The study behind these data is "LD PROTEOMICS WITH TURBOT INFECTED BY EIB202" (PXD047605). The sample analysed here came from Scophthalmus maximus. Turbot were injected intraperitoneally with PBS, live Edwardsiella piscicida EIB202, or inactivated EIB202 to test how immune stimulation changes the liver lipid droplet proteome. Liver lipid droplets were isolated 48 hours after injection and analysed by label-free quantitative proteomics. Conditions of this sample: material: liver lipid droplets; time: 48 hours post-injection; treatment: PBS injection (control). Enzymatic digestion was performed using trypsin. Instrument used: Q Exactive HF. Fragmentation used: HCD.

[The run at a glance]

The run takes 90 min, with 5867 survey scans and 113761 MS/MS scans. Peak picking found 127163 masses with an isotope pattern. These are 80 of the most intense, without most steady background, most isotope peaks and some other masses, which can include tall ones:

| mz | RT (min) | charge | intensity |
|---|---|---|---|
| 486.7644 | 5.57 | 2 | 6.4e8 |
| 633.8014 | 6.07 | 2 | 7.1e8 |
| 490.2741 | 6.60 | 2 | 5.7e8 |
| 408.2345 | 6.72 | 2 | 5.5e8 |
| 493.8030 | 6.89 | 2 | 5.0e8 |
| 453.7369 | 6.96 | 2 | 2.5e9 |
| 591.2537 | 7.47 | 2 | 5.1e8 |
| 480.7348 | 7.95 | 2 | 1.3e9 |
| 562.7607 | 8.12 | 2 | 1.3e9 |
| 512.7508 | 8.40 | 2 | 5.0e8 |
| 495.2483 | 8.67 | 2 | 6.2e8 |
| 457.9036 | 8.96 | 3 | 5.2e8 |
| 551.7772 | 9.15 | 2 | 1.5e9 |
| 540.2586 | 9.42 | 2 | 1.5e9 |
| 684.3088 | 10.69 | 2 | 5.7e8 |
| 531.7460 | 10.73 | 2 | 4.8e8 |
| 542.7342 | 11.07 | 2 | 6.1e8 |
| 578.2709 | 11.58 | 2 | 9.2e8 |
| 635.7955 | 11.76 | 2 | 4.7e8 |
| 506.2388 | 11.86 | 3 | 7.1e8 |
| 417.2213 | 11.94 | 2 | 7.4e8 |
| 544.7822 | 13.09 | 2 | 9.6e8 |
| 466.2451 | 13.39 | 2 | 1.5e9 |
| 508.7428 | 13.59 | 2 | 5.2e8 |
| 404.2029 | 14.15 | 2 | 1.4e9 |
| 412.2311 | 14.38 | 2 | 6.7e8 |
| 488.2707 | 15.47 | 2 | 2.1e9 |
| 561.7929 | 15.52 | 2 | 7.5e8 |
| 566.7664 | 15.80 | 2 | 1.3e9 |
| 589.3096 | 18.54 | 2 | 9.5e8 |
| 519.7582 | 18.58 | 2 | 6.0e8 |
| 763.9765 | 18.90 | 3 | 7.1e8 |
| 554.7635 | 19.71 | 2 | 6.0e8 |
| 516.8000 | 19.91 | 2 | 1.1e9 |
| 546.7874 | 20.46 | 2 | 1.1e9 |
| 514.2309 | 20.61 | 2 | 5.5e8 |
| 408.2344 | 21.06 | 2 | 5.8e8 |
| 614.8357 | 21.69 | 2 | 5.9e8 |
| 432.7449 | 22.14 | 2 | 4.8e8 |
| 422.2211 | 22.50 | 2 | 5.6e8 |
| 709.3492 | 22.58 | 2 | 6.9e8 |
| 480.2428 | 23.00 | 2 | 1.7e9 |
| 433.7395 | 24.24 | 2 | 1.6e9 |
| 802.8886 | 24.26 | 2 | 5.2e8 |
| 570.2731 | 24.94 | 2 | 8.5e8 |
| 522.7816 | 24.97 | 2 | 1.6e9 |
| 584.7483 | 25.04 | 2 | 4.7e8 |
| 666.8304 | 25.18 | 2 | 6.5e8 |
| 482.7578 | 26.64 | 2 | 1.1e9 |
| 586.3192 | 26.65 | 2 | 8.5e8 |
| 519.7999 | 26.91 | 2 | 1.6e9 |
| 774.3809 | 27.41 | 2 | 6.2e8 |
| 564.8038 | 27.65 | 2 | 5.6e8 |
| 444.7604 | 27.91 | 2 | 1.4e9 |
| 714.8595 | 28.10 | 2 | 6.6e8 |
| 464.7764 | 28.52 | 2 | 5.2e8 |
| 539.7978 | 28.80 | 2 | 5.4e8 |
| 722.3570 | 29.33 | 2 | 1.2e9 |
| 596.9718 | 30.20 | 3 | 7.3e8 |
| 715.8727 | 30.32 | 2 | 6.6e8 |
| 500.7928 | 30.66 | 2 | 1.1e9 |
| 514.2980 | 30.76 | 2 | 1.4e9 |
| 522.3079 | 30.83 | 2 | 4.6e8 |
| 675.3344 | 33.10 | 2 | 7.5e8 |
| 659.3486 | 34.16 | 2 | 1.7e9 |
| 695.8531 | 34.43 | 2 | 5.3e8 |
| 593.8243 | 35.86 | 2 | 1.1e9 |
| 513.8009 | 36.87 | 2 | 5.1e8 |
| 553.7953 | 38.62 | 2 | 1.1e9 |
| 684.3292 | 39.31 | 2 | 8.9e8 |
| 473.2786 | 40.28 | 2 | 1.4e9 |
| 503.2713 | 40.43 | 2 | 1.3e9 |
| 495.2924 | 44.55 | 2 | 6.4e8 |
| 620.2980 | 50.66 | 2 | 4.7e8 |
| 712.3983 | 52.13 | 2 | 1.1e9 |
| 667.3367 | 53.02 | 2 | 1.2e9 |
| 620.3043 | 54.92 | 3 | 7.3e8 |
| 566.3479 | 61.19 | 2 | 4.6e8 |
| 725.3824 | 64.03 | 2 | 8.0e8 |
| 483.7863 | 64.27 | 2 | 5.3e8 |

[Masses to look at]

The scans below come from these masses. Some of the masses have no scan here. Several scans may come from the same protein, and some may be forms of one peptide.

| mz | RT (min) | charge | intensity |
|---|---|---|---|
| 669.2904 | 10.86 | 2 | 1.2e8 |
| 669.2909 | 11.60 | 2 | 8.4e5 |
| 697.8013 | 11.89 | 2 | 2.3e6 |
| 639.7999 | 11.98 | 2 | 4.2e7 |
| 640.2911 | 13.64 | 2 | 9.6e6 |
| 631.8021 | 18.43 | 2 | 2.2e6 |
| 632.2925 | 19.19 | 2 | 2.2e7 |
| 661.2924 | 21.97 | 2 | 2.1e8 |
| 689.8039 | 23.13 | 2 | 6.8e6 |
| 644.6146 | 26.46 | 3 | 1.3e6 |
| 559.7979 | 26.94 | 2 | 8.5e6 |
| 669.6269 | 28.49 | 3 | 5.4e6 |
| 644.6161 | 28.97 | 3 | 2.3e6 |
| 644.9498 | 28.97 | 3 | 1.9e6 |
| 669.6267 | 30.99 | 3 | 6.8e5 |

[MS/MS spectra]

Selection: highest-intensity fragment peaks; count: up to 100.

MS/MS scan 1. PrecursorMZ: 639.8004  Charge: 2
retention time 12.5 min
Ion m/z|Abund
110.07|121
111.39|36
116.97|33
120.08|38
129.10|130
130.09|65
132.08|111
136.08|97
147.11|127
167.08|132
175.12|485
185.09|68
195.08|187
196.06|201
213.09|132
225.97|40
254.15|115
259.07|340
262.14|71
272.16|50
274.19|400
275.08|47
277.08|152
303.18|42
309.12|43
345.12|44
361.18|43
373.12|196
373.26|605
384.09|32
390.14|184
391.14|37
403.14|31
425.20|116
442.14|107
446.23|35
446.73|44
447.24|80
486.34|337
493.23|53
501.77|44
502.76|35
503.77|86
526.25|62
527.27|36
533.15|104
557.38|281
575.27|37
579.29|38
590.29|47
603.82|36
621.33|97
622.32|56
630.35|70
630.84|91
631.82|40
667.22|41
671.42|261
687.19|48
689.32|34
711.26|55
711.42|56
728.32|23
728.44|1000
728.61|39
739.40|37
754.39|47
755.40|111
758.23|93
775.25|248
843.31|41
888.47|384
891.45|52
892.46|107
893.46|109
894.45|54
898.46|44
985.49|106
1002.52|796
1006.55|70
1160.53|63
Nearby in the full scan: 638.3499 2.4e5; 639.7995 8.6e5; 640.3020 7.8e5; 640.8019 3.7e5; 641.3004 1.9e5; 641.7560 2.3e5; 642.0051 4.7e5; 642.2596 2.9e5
Fragment annotation: 175.12 [y1], 274.19 [y2], 373.26 [y3], 486.34 [y4], 557.38 [y5], 671.42 [y6], 728.44 [y7], 888.47 [y8], 1002.52 [y9], 501.77 [y9^2], 575.27 [y10^2], 277.08 [b2], 711.42 [y7-NH3], 985.49 [y9-NH3], 213.09 [b2-CH4SO], 259.07 [b2-H2O], 373.12 [b3-H2O], 533.15 [b4-H2O], 775.25 [b7-H2O], 275.08 [internal-NC(cam)], 403.14 [internal-C(cam)GNA]
Likeliest peptide: EM(ox)NC(cam)GNAIVVR
Est. probability: 0.99

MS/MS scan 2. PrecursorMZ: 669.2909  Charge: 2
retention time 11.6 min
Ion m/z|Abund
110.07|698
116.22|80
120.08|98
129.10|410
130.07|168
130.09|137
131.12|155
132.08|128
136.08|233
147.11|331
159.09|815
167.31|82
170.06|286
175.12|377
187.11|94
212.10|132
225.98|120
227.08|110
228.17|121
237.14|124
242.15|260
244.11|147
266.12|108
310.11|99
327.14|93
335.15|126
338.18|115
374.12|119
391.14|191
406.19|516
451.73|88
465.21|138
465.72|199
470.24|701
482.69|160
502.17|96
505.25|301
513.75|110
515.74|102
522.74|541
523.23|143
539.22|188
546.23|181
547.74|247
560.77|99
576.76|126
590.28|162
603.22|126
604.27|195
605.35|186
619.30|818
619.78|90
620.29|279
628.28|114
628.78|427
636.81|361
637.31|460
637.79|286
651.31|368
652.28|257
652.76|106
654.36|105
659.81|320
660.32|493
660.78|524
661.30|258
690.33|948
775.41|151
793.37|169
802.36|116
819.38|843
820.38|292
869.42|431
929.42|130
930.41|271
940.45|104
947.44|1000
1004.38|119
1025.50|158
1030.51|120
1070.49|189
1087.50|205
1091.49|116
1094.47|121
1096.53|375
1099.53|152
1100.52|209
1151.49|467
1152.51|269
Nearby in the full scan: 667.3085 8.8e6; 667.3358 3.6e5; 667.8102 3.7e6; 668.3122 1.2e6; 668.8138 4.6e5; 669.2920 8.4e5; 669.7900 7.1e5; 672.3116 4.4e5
Fragment annotation: 175.12 [y1], 335.15 [y2], 406.19 [y3], 505.25 [y4], 619.30 [y5], 690.33 [y6], 819.38 [y7], 947.44 [y8], 1094.47 [y9], 547.74 [y9^2], 1151.49 [y10], 244.11 [b2], 391.14 [b3], 802.36 [y7-NH3], 929.42 [y8-H2O], 930.41 [y8-NH3], 465.21 [y8-H2O^2], 515.74 [y9-CH4SO^2], 539.22 [y9-NH3^2], 1087.50 [y10-CH4SO], 502.17 [b4-NH3], 660.78 [parent-NH3^2], 159.09 [immonium W]
Likeliest peptide: WGM(ox)QEANVAC(cam)R
Est. probability: 0.99

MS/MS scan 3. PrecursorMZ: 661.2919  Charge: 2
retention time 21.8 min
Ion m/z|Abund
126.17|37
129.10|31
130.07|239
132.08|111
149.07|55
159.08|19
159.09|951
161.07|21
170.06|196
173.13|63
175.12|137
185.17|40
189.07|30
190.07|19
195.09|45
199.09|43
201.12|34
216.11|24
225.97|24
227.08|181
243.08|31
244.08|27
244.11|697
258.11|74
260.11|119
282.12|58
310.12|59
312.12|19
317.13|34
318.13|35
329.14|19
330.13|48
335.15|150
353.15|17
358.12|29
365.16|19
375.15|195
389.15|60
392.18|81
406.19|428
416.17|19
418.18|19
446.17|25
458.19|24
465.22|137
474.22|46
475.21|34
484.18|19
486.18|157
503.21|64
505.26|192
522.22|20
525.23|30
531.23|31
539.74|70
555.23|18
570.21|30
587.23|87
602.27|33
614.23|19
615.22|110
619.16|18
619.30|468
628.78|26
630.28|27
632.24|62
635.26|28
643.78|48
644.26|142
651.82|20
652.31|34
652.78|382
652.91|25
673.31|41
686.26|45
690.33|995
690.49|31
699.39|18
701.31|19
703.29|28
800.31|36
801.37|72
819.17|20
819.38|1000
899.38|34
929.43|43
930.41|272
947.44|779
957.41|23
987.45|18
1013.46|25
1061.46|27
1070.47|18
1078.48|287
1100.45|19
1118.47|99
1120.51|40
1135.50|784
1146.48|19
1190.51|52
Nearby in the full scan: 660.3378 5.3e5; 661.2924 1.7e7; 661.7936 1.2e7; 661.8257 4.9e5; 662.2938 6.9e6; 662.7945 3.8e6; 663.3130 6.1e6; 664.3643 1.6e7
Relative to scan 2, this peptide measures about 16.00 Da lighter. The peaks in common include scan 2's y1, y2, y3, y4, y5, y6, y7 and y8. Moved by the same mass, divided by the ion's charge: that scan's b3 to 375.15, y9 to 1078.48, y9^2 to 539.74, y10 to 1135.50.
Fragment annotation: 175.12 [y1], 335.15 [y2], 406.19 [y3], 505.26 [y4], 619.30 [y5], 690.33 [y6], 819.38 [y7], 947.44 [y8], 474.22 [y8^2], 1078.48 [y9], 539.74 [y9^2], 1135.50 [y10], 244.11 [b2], 375.15 [b3], 503.21 [b4], 632.24 [b5], 703.29 [b6], 318.13 [y2-NH3], 602.27 [y5-NH3], 673.31 [y6-NH3], 801.37 [y7-H2O], 929.43 [y8-H2O], 930.41 [y8-NH3], 465.22 [y8-H2O^2], 1061.46 [y9-NH3], 531.23 [y9-NH3^2], 1118.47 [y10-NH3], 486.18 [b4-NH3], 615.22 [b5-NH3], 686.26 [b6-NH3], 800.31 [b7-NH3], 216.11 [a2], 475.21 [a4], 652.78 [parent-NH3^2], 161.07 [internal-GM-CO], 189.07 [internal-GM], 258.11 [internal-QE], 260.11 [internal-MQ], 317.13 [internal-GMQ], 329.14 [internal-QEA], 389.15 [internal-MQE], 446.17 [internal-GMQE], 159.09 [immonium W]
Likeliest peptide: WGMQEANVAC(cam)R
Est. probability: 0.99

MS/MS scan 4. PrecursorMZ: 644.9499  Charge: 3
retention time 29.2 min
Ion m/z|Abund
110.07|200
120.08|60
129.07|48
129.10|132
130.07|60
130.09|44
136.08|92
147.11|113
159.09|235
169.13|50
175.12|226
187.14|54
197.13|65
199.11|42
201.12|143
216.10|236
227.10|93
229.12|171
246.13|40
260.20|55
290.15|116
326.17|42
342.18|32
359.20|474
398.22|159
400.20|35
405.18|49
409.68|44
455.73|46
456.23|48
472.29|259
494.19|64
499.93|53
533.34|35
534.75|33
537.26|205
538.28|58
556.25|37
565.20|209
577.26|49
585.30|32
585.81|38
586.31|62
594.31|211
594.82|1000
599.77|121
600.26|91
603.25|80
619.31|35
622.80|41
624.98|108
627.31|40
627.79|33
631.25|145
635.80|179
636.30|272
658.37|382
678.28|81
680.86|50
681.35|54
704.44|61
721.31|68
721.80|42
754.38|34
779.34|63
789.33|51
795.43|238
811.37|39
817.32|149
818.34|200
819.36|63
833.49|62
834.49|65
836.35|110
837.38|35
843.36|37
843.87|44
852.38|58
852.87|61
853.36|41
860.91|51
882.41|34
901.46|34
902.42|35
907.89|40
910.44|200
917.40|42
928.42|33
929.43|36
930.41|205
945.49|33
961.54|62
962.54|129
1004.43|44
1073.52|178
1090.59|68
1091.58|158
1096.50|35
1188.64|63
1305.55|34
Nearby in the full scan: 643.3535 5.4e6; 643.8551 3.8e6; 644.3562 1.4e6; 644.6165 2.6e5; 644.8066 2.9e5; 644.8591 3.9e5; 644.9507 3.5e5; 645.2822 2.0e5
Fragment annotation: 175.12 [y1], 290.15 [y2], 405.18 [y3], 565.20 [y4], 678.28 [y5], 779.34 [y6], 836.35 [y7], 721.80 [y12^2], 852.87 [y14^2], 229.12 [b2], 818.34 [y7-H2O], 409.68 [y7-H2O^2], 1004.43 [y8-H2O], 843.87 [y14-H2O^2], 201.12 [a2], 110.07 [immonium H], 136.08 [immonium Y], 159.09 [immonium W]
Likeliest peptide: VEVYHDGQ(-nh3)WGTIC(cam)DDR
Est. probability: 0.35

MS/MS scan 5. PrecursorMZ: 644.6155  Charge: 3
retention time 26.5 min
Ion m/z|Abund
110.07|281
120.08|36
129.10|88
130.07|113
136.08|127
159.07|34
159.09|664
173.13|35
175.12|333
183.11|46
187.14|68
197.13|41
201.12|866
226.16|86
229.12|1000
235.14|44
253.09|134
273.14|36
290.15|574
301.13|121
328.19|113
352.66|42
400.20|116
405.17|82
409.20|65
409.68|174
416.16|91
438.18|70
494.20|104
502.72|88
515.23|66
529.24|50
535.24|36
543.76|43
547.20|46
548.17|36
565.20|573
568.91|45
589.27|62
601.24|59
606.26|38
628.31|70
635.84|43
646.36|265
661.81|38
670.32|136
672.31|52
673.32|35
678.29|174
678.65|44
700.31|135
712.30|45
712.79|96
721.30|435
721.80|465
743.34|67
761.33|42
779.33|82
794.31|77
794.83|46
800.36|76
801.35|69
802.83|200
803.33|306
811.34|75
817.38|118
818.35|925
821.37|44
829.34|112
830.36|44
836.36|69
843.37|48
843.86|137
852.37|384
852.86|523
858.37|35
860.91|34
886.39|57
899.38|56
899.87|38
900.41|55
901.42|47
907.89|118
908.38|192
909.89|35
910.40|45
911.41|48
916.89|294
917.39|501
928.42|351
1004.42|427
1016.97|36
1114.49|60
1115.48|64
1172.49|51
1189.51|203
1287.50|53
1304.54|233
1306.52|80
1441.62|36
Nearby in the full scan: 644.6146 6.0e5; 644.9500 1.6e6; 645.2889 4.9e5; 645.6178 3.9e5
Fragment annotation: -
Likeliest peptide: unassigned

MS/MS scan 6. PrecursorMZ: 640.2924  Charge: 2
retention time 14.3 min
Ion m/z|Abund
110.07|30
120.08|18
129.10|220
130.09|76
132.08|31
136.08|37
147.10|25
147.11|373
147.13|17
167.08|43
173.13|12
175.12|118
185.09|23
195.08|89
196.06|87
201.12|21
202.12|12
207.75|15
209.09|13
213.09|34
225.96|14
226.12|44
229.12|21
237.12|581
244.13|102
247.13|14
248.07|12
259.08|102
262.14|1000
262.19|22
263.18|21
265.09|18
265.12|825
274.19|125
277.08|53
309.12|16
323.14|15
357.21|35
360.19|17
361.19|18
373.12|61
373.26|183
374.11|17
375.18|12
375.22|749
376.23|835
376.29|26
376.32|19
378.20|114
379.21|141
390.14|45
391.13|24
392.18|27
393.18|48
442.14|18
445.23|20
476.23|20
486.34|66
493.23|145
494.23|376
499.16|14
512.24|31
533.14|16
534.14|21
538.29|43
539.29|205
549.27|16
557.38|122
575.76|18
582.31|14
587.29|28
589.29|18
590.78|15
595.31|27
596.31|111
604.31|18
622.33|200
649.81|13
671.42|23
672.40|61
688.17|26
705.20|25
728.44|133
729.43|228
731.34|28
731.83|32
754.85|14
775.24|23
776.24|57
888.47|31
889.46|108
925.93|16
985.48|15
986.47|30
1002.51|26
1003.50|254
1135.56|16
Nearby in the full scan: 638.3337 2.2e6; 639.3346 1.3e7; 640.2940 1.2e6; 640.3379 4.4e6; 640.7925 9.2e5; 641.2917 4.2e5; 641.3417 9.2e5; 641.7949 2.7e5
Relative to scan 1, this peptide measures about 0.98 Da heavier. Recurring here: that scan's b2, y1, y2, y3, y4 and y5. Moved by the same mass, divided by the ion's charge: scan 1's y6 to 672.40, y7 to 729.43, y8 to 889.46, y9 to 1003.50, y10^2 to 575.76.
Fragment annotation: 175.12 [y1], 274.19 [y2], 373.26 [y3], 486.34 [y4], 557.38 [y5], 672.40 [y6], 729.43 [y7], 889.46 [y8], 445.23 [y8^2], 1003.50 [y9], 575.76 [y10^2], 277.08 [b2], 391.13 [b3], 986.47 [y9-NH3], 213.09 [b2-CH4SO], 259.08 [b2-H2O], 373.12 [b3-H2O], 533.14 [b4-H2O], 534.14 [b4-NH3], 705.20 [b6-H2O], 776.24 [b7-H2O]
Likeliest peptide: EM(ox)NC(cam)GN(deam)AIVVR
Est. probability: 0.98

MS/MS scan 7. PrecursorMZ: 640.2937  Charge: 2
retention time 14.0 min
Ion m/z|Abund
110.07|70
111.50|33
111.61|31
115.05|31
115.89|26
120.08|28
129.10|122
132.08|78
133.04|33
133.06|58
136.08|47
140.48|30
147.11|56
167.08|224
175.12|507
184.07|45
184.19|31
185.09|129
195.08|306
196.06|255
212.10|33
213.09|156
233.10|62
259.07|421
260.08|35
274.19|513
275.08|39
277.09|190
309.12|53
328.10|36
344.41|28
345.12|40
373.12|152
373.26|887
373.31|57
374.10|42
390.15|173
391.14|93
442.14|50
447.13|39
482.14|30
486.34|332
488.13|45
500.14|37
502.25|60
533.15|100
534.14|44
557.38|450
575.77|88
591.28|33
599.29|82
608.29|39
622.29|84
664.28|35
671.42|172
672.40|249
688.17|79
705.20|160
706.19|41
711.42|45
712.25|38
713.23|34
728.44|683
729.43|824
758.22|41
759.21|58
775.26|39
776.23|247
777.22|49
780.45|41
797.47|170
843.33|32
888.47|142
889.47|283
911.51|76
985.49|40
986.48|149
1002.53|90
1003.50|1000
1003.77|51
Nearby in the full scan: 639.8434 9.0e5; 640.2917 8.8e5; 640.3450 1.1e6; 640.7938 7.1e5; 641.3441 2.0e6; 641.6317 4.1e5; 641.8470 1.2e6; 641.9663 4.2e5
The same precursor as scan 6 and at about the same time. Recurring here: scan 6's y3, y4, y5, y6, y7, y8, y9 and y10^2.
Fragment annotation: 175.12 [y1], 274.19 [y2], 373.26 [y3], 486.34 [y4], 557.38 [y5], 672.40 [y6], 729.43 [y7], 889.47 [y8], 1003.50 [y9], 502.25 [y9^2], 575.77 [y10^2], 277.09 [b2], 986.48 [y9-NH3], 213.09 [b2-CH4SO], 259.07 [b2-H2O], 373.12 [b3-H2O], 374.10 [b3-NH3], 533.15 [b4-H2O], 534.14 [b4-NH3], 705.20 [b6-H2O], 706.19 [b6-NH3], 776.23 [b7-H2O], 777.22 [b7-NH3], 608.29 [parent-CH4SO^2], 275.08 [internal-NC(cam)], 447.13 [internal-NC(cam)GN(deam)], 133.04 [immonium C(cam)]
Likeliest peptide: EM(ox)NC(cam)GN(deam)AIVVR
Est. probability: 0.95

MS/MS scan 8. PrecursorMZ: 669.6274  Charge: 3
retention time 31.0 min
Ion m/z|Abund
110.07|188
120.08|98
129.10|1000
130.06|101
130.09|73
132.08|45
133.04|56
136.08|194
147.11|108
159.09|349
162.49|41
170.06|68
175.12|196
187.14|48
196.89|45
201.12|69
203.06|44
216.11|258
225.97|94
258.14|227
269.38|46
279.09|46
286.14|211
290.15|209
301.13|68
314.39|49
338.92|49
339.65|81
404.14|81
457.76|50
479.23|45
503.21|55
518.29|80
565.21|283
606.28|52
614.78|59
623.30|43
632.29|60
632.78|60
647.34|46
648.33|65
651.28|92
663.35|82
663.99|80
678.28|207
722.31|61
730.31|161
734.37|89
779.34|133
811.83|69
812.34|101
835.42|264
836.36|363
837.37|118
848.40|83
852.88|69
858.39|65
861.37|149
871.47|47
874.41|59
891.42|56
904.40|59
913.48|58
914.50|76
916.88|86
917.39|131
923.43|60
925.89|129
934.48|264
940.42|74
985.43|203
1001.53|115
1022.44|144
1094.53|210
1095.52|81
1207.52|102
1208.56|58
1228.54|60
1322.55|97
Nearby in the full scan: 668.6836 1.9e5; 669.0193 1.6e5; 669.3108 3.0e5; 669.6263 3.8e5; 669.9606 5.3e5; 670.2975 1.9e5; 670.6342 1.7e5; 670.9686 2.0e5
Fragment annotation: 175.12 [y1], 290.15 [y2], 565.21 [y4], 678.28 [y5], 339.65 [y5^2], 779.34 [y6], 836.36 [y7], 1022.44 [y8], 1207.52 [y10], 1322.55 [y11], 730.31 [y12^2], 811.83 [y13^2], 861.37 [y14^2], 925.89 [y15^2], 286.14 [b2], 985.43 [b8], 1228.54 [b10], 614.78 [b10^2], 916.88 [b15^2], 503.21 [y8-NH3^2], 917.39 [y15-NH3^2], 129.10 [a1], 258.14 [a2], 301.13 [internal-YH], 110.07 [immonium H], 133.04 [immonium C(cam)], 136.08 [immonium Y], 159.09 [immonium W], 812.34 [y13^2+i]
Likeliest peptide: (cam)-VEVYHDGQWGTIC(cam)DDR
Est. probability: 0.80

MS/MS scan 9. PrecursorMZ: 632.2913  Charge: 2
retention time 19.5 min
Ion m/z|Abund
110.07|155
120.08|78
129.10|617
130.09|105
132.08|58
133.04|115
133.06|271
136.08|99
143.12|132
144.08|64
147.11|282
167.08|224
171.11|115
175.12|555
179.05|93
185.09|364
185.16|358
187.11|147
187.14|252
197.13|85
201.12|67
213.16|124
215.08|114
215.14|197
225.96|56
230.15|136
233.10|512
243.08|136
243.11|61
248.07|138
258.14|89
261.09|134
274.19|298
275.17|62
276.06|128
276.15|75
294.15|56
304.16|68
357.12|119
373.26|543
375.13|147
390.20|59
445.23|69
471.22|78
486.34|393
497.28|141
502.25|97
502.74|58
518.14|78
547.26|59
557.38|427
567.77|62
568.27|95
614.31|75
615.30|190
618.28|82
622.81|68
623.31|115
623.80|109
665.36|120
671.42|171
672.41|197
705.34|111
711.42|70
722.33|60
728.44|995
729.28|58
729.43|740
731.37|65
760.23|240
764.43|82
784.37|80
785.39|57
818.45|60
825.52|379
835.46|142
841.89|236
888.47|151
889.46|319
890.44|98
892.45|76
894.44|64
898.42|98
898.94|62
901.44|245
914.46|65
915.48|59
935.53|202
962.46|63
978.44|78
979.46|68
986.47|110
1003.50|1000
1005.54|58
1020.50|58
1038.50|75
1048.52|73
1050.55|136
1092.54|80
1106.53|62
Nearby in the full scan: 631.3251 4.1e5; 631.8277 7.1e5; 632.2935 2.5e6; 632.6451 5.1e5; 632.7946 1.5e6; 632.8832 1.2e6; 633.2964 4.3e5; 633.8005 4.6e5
Compared with scan 6, this peptide measures about 16.00 Da lighter. The peaks in common include that scan's y3, y4, y5, y6, y7, y8, y8^2 and y9. Shifted by that mass, divided by the ion's charge: that scan's b2 to 261.09, b3 to 375.13, y10^2 to 567.77.
Fragment annotation: 175.12 [y1], 274.19 [y2], 373.26 [y3], 486.34 [y4], 557.38 [y5], 672.41 [y6], 729.43 [y7], 889.46 [y8], 445.23 [y8^2], 1003.50 [y9], 502.25 [y9^2], 567.77 [y10^2], 261.09 [b2], 375.13 [b3], 986.47 [y9-NH3], 243.08 [b2-H2O], 357.12 [b3-H2O], 518.14 [b4-NH3], 760.23 [b7-H2O], 233.10 [a2], 133.04 [immonium C(cam)]
Likeliest peptide: EMNC(cam)GN(deam)AIVVR
Est. probability: 0.90

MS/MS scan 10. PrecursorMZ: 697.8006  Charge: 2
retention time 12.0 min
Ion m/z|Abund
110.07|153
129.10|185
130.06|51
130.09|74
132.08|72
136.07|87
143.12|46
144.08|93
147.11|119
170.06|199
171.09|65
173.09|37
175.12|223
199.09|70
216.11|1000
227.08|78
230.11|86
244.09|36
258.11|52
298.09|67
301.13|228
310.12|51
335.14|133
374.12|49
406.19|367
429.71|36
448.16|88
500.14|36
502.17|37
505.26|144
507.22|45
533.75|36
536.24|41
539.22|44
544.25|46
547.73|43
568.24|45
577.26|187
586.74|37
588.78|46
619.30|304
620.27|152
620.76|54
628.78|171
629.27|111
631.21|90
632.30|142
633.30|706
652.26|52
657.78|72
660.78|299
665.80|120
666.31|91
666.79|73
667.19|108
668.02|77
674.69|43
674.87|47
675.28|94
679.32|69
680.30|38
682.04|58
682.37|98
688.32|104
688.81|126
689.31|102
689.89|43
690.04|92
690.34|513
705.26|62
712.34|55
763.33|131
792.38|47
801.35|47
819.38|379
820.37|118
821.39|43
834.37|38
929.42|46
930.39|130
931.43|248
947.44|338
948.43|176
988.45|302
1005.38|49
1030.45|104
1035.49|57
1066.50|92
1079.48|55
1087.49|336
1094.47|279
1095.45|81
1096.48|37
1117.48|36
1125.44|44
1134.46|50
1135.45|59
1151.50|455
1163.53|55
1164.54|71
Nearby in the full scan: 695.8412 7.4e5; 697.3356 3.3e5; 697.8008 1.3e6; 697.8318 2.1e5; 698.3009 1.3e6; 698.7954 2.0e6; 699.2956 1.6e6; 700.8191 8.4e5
Against scan 2, the neutral mass is about 57.02 Da heavier. Shared peaks include that scan's y4, y5, y6, y7, y8, y9, y9^2 and y10. Shifted by that mass: that scan's b2 to 301.13, b3 to 448.16.
Fragment annotation: 175.12 [y1], 335.14 [y2], 406.19 [y3], 505.26 [y4], 619.30 [y5], 690.34 [y6], 819.38 [y7], 947.44 [y8], 1094.47 [y9], 547.73 [y9^2], 1151.50 [y10], 301.13 [b2], 448.16 [b3], 705.26 [b5], 929.42 [y8-H2O], 539.22 [y9-NH3^2], 1087.49 [y10-CH4SO], 1134.46 [y10-NH3], 216.11 [a1], 1135.45 [y10-NH3+i]
Likeliest peptide: (cam)-WGM(ox)QEANVAC(cam)R
Est. probability: 0.85

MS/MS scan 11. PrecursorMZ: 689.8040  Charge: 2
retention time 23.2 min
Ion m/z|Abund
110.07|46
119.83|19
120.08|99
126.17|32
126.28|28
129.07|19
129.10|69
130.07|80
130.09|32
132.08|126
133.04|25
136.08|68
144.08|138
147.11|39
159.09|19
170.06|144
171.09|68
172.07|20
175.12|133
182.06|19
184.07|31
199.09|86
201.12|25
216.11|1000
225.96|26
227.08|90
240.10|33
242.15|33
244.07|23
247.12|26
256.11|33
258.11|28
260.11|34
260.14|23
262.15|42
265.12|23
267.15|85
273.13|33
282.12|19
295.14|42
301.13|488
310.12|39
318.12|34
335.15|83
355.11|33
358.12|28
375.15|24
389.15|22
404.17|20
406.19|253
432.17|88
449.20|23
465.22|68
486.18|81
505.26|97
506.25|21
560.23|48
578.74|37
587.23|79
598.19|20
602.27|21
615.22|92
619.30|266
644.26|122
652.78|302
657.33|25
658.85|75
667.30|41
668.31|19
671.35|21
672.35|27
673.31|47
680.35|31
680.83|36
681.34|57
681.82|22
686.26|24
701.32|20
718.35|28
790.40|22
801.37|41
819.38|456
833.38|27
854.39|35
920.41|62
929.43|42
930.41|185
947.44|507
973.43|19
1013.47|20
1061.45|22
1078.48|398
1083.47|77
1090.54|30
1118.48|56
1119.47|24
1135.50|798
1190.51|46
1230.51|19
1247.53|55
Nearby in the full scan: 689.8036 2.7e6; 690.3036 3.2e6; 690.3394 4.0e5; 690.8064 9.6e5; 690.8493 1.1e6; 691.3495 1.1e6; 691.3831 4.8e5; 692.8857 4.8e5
Relative to scan 3, the neutral mass is about 57.02 Da heavier. The peaks in common include that scan's y2, y3, y4, y5, y7, y8, y9 and y10. Moved by the same mass: scan 3's b2 to 301.13, b3 to 432.17, b4 to 560.23.
Fragment annotation: 175.12 [y1], 335.15 [y2], 406.19 [y3], 505.26 [y4], 619.30 [y5], 819.38 [y7], 947.44 [y8], 1078.48 [y9], 1135.50 [y10], 301.13 [b2], 432.17 [b3], 560.23 [b4], 318.12 [y2-NH3], 602.27 [y5-NH3], 673.31 [y6-NH3], 801.37 [y7-H2O], 929.43 [y8-H2O], 930.41 [y8-NH3], 465.22 [y8-H2O^2], 1061.45 [y9-NH3], 1118.48 [y10-NH3], 216.11 [a1], 273.13 [a2], 404.17 [a3], 240.10 [internal-QE-H2O], 258.11 [internal-QE], 260.11 [internal-MQ], 133.04 [immonium C(cam)], 159.09 [immonium W]
Likeliest peptide: (cam)-WGMQEANVAC(cam)R
Est. probability: 0.90

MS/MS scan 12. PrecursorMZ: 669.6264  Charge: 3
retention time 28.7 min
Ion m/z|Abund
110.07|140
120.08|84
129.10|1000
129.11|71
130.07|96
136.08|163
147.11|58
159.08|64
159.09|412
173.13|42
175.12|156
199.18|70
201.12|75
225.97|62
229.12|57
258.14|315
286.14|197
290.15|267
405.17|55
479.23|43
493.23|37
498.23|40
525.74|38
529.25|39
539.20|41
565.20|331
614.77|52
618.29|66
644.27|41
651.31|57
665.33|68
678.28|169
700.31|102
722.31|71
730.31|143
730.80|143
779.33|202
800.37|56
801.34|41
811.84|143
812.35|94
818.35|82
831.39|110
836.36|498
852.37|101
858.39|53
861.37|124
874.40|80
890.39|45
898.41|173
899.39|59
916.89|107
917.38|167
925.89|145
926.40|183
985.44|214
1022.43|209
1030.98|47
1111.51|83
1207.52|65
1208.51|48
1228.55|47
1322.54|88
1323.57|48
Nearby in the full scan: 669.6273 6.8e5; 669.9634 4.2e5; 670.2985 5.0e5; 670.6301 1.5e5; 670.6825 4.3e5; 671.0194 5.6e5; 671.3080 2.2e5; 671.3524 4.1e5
Fragment annotation: 175.12 [y1], 290.15 [y2], 405.17 [y3], 565.20 [y4], 678.28 [y5], 779.33 [y6], 836.36 [y7], 1022.43 [y8], 1207.52 [y10], 1322.54 [y11], 730.31 [y12^2], 811.84 [y13^2], 861.37 [y14^2], 925.89 [y15^2], 286.14 [b2], 800.37 [b6], 985.44 [b8], 493.23 [b8^2], 1228.55 [b10], 614.77 [b10^2], 916.89 [b15^2], 818.35 [y7-H2O], 852.37 [y14-H2O^2], 917.38 [y15-NH3^2], 129.10 [a1], 258.14 [a2], 159.08 [internal-GT], 201.12 [internal-EV-CO], 229.12 [internal-EV], 110.07 [immonium H], 129.11 [immonium R], 136.08 [immonium Y], 159.09 [immonium W], 730.80 [y12^2+i]
Likeliest peptide: (cam)-VEVYHDGQWGTIC(cam)DDR
Est. probability: 0.75

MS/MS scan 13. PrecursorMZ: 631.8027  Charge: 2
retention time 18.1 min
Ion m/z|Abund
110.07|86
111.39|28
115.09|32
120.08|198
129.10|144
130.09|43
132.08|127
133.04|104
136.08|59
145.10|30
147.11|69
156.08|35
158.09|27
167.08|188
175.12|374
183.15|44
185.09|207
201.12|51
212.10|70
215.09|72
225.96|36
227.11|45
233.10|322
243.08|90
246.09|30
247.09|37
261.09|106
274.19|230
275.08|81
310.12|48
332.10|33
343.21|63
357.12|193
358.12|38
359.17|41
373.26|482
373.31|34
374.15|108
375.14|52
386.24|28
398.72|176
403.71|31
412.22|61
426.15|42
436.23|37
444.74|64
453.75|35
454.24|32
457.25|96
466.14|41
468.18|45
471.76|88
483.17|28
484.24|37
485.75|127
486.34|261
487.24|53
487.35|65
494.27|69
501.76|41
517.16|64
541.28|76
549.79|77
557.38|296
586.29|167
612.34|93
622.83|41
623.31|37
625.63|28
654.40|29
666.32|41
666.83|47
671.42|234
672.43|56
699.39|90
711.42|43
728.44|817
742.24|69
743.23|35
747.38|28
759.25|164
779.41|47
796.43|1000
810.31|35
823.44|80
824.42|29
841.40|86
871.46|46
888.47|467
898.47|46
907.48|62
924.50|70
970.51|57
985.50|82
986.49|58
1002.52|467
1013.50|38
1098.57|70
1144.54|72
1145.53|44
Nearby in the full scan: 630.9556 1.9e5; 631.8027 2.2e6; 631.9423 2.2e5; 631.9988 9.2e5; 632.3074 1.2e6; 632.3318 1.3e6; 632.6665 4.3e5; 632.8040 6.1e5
Against scan 9, this peptide measures about 0.98 Da lighter. Recurring here: scan 9's b2, y1, y2, y3, y4 and y5. Shifted by that mass, divided by the ion's charge: that scan's y6 to 671.42, y7 to 728.44, y8 to 888.47, y8^2 to 444.74, y9 to 1002.52.
Fragment annotation: 175.12 [y1], 274.19 [y2], 373.26 [y3], 486.34 [y4], 557.38 [y5], 671.42 [y6], 728.44 [y7], 888.47 [y8], 444.74 [y8^2], 1002.52 [y9], 501.76 [y9^2], 261.09 [b2], 158.09 [y1-NH3], 711.42 [y7-NH3], 436.23 [y8-NH3^2], 243.08 [b2-H2O], 357.12 [b3-H2O], 759.25 [b7-H2O], 233.10 [a2], 247.09 [internal-NC(cam)-CO], 275.08 [internal-NC(cam)], 332.10 [internal-NC(cam)G], 133.04 [immonium C(cam)]
Likeliest peptide: EMNC(cam)GNAIVVR
Est. probability: 0.99
Another precursor seems to contribute: KKEPEPNFQPLENPAR (3+, m/z 632.00): 343.21 [y3], 457.25 [y4], 586.29 [y5], 612.34 [b5], 796.43 [y7], 823.44 [b7]

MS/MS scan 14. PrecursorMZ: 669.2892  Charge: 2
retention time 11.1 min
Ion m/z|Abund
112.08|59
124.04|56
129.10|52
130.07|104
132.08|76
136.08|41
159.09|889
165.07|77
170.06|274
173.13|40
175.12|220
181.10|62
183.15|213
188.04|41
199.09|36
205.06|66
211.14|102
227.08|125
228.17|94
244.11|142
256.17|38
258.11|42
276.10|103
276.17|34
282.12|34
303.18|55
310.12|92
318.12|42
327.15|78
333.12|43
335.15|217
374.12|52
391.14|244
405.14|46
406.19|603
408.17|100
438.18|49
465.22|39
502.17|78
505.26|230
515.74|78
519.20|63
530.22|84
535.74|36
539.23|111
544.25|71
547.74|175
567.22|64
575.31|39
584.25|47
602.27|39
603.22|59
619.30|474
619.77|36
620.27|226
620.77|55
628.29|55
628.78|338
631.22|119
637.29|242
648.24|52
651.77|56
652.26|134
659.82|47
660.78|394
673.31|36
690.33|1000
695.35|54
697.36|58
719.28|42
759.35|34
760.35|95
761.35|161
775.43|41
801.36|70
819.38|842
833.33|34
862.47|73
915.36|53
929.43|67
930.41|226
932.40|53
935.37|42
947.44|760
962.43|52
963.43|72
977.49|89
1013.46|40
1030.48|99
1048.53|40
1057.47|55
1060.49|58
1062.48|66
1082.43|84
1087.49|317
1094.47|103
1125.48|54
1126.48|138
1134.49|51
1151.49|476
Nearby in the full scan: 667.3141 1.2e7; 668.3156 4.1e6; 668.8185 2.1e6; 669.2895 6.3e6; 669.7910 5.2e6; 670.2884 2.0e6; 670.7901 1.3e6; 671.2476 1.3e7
Same precursor as scan 2 and at about the same time. Shared peaks include scan 2's y4, y5, y6, y7, y8, y9, y9^2 and y10.
Fragment annotation: 175.12 [y1], 335.15 [y2], 406.19 [y3], 505.26 [y4], 619.30 [y5], 690.33 [y6], 819.38 [y7], 947.44 [y8], 1094.47 [y9], 547.74 [y9^2], 1151.49 [y10], 244.11 [b2], 391.14 [b3], 519.20 [b4], 648.24 [b5], 719.28 [b6], 932.40 [b8], 318.12 [y2-NH3], 602.27 [y5-NH3], 673.31 [y6-NH3], 801.36 [y7-H2O], 929.43 [y8-H2O], 930.41 [y8-NH3], 465.22 [y8-H2O^2], 1030.48 [y9-CH4SO], 515.74 [y9-CH4SO^2], 539.23 [y9-NH3^2], 1087.49 [y10-CH4SO], 327.15 [b3-CH4SO], 502.17 [b4-NH3], 584.25 [b5-CH4SO], 631.22 [b5-NH3], 915.36 [b8-NH3], 637.29 [parent-CH4SO^2], 660.78 [parent-NH3^2], 205.06 [internal-GM(ox)], 258.11 [internal-QE], 276.10 [internal-M(ox)Q], 333.12 [internal-GM(ox)Q], 405.14 [internal-M(ox)QE], 159.09 [immonium W]
Likeliest peptide: WGM(ox)QEANVAC(cam)R
Est. probability: 0.99

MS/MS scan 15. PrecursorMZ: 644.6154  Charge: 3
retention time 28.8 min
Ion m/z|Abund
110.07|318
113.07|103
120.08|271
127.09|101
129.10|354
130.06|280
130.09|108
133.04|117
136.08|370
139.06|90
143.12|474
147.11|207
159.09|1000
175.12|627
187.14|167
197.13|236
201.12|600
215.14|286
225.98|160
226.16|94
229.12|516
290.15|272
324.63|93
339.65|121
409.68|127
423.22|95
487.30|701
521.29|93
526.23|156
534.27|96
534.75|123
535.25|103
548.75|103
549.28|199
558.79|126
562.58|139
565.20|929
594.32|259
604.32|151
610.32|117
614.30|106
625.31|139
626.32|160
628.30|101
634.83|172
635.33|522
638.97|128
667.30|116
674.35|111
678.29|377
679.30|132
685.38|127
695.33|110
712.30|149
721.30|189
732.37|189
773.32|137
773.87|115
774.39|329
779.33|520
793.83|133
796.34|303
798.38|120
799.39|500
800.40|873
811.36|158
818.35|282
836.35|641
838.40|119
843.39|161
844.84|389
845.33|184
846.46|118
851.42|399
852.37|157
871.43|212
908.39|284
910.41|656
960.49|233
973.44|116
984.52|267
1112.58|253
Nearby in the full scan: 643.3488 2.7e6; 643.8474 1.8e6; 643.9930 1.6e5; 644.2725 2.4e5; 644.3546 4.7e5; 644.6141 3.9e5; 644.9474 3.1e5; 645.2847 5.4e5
Fragment annotation: 175.12 [y1], 290.15 [y2], 565.20 [y4], 678.29 [y5], 339.65 [y5^2], 779.33 [y6], 836.35 [y7], 721.30 [y12^2], 852.37 [y14^2], 229.12 [b2], 910.41 [b8], 548.75 [b9^2], 818.35 [y7-H2O], 409.68 [y7-H2O^2], 712.30 [y12-H2O^2], 793.83 [y13-H2O^2], 201.12 [a2], 110.07 [immonium H], 133.04 [immonium C(cam)], 136.08 [immonium Y], 159.09 [immonium W]
Likeliest peptide: VEVYHD(-h2o)GQWGTIC(cam)DDR
Est. probability: 0.85

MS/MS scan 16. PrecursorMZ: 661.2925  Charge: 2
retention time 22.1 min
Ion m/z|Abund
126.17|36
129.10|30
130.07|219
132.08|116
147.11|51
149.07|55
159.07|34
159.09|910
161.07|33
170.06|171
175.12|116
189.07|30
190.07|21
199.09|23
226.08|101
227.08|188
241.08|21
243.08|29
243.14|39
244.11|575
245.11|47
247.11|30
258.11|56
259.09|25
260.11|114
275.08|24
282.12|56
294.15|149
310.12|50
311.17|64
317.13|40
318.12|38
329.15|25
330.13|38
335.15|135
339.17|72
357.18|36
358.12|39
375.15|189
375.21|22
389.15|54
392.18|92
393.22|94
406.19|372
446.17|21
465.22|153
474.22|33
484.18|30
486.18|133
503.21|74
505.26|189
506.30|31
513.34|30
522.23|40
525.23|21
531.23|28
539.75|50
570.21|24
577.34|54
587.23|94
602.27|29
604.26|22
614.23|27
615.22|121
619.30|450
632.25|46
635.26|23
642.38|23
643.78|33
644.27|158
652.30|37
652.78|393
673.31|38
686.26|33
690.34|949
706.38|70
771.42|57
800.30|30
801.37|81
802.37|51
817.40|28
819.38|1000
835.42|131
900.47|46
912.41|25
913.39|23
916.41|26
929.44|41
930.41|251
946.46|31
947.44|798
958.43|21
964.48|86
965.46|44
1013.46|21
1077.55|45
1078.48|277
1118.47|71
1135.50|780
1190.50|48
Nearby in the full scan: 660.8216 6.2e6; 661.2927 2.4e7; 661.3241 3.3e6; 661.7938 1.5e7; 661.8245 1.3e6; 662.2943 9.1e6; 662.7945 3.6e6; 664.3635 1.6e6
The same precursor as scan 3 and at about the same time. The peaks in common include scan 3's y5, y6, y7, y8, y8^2, y9, y9^2 and y10.
Fragment annotation: 175.12 [y1], 335.15 [y2], 406.19 [y3], 505.26 [y4], 619.30 [y5], 690.34 [y6], 819.38 [y7], 947.44 [y8], 474.22 [y8^2], 1078.48 [y9], 539.75 [y9^2], 1135.50 [y10], 244.11 [b2], 375.15 [b3], 503.21 [b4], 632.25 [b5], 916.41 [b8], 318.12 [y2-NH3], 602.27 [y5-NH3], 673.31 [y6-NH3], 801.37 [y7-H2O], 929.44 [y8-H2O], 930.41 [y8-NH3], 465.22 [y8-H2O^2], 531.23 [y9-NH3^2], 1118.47 [y10-NH3], 486.18 [b4-NH3], 614.23 [b5-H2O], 615.22 [b5-NH3], 686.26 [b6-NH3], 800.30 [b7-NH3], 604.26 [a5], 652.78 [parent-NH3^2], 161.07 [internal-GM-CO], 189.07 [internal-GM], 258.11 [internal-QE], 260.11 [internal-MQ], 317.13 [internal-GMQ], 329.15 [internal-QEA], 446.17 [internal-GMQE], 159.09 [immonium W]
Likeliest peptide: WGMQEANVAC(cam)R
Est. probability: 0.99
Another precursor seems to contribute: ENLEEEAIVM(ox)K (2+, m/z 660.82): 147.11 [y1], 294.15 [y2], 357.18 [b3], 506.30 [y4], 577.34 [y5], 706.38 [y6], 835.42 [y7], 1077.55 [y9]

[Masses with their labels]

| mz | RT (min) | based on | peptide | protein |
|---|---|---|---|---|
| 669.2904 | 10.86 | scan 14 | WGM(ox)QEANVAC(cam)R | Soluble scavenger receptor cysteine-rich domain-containing protein SSC5D (A0A2U9CTD0) |
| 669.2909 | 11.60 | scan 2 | WGM(ox)QEANVAC(cam)R | Soluble scavenger receptor cysteine-rich domain-containing protein SSC5D (A0A2U9CTD0) |
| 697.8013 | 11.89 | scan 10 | (cam)-WGM(ox)QEANVAC(cam)R | Soluble scavenger receptor cysteine-rich domain-containing protein SSC5D (A0A2U9CTD0) |
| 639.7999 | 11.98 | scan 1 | EM(ox)NC(cam)GNAIVVR | Soluble scavenger receptor cysteine-rich domain-containing protein SSC5D (A0A2U9CTD0) |
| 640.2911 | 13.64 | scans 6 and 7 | EM(ox)NC(cam)GN(deam)AIVVR | Soluble scavenger receptor cysteine-rich domain-containing protein SSC5D (A0A2U9CTD0) |
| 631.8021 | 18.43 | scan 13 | EMNC(cam)GNAIVVR | Soluble scavenger receptor cysteine-rich domain-containing protein SSC5D (A0A2U9CTD0) |
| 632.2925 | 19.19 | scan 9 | EMNC(cam)GN(deam)AIVVR | Soluble scavenger receptor cysteine-rich domain-containing protein SSC5D (A0A2U9CTD0) |
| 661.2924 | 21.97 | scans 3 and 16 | WGMQEANVAC(cam)R | Soluble scavenger receptor cysteine-rich domain-containing protein SSC5D (A0A2U9CTD0) |
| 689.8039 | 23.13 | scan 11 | (cam)-WGMQEANVAC(cam)R | Soluble scavenger receptor cysteine-rich domain-containing protein SSC5D (A0A2U9CTD0) |
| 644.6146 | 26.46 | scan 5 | no label | - |
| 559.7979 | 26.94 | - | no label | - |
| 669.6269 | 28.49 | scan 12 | (cam)-VEVYHDGQWGTIC(cam)DDR (uncertain) | Soluble scavenger receptor cysteine-rich domain-containing protein SSC5D (A0A2U9CTD0), if the peptide is right |
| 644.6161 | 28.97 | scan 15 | VEVYHD(-h2o)GQWGTIC(cam)DDR | Soluble scavenger receptor cysteine-rich domain-containing protein SSC5D (A0A2U9CTD0) |
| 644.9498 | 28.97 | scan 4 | VEVYHDGQ(-nh3)WGTIC(cam)DDR (only a guess) | Soluble scavenger receptor cysteine-rich domain-containing protein SSC5D (A0A2U9CTD0), if the peptide is right |
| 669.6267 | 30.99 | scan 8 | (cam)-VEVYHDGQWGTIC(cam)DDR (uncertain) | Soluble scavenger receptor cysteine-rich domain-containing protein SSC5D (A0A2U9CTD0), if the peptide is right |

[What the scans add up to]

- Scans 1, 2, 3, 6, 7, 9, 10, 11, 13, 14, 15 and 16: 3 peptides of Soluble scavenger receptor cysteine-rich domain-containing protein SSC5D (SMAX5B_008157, A0A2U9CTD0). These scans cover residues 472-509 of its 1497 residues. Scans 4, 8 and 12 may belong here too.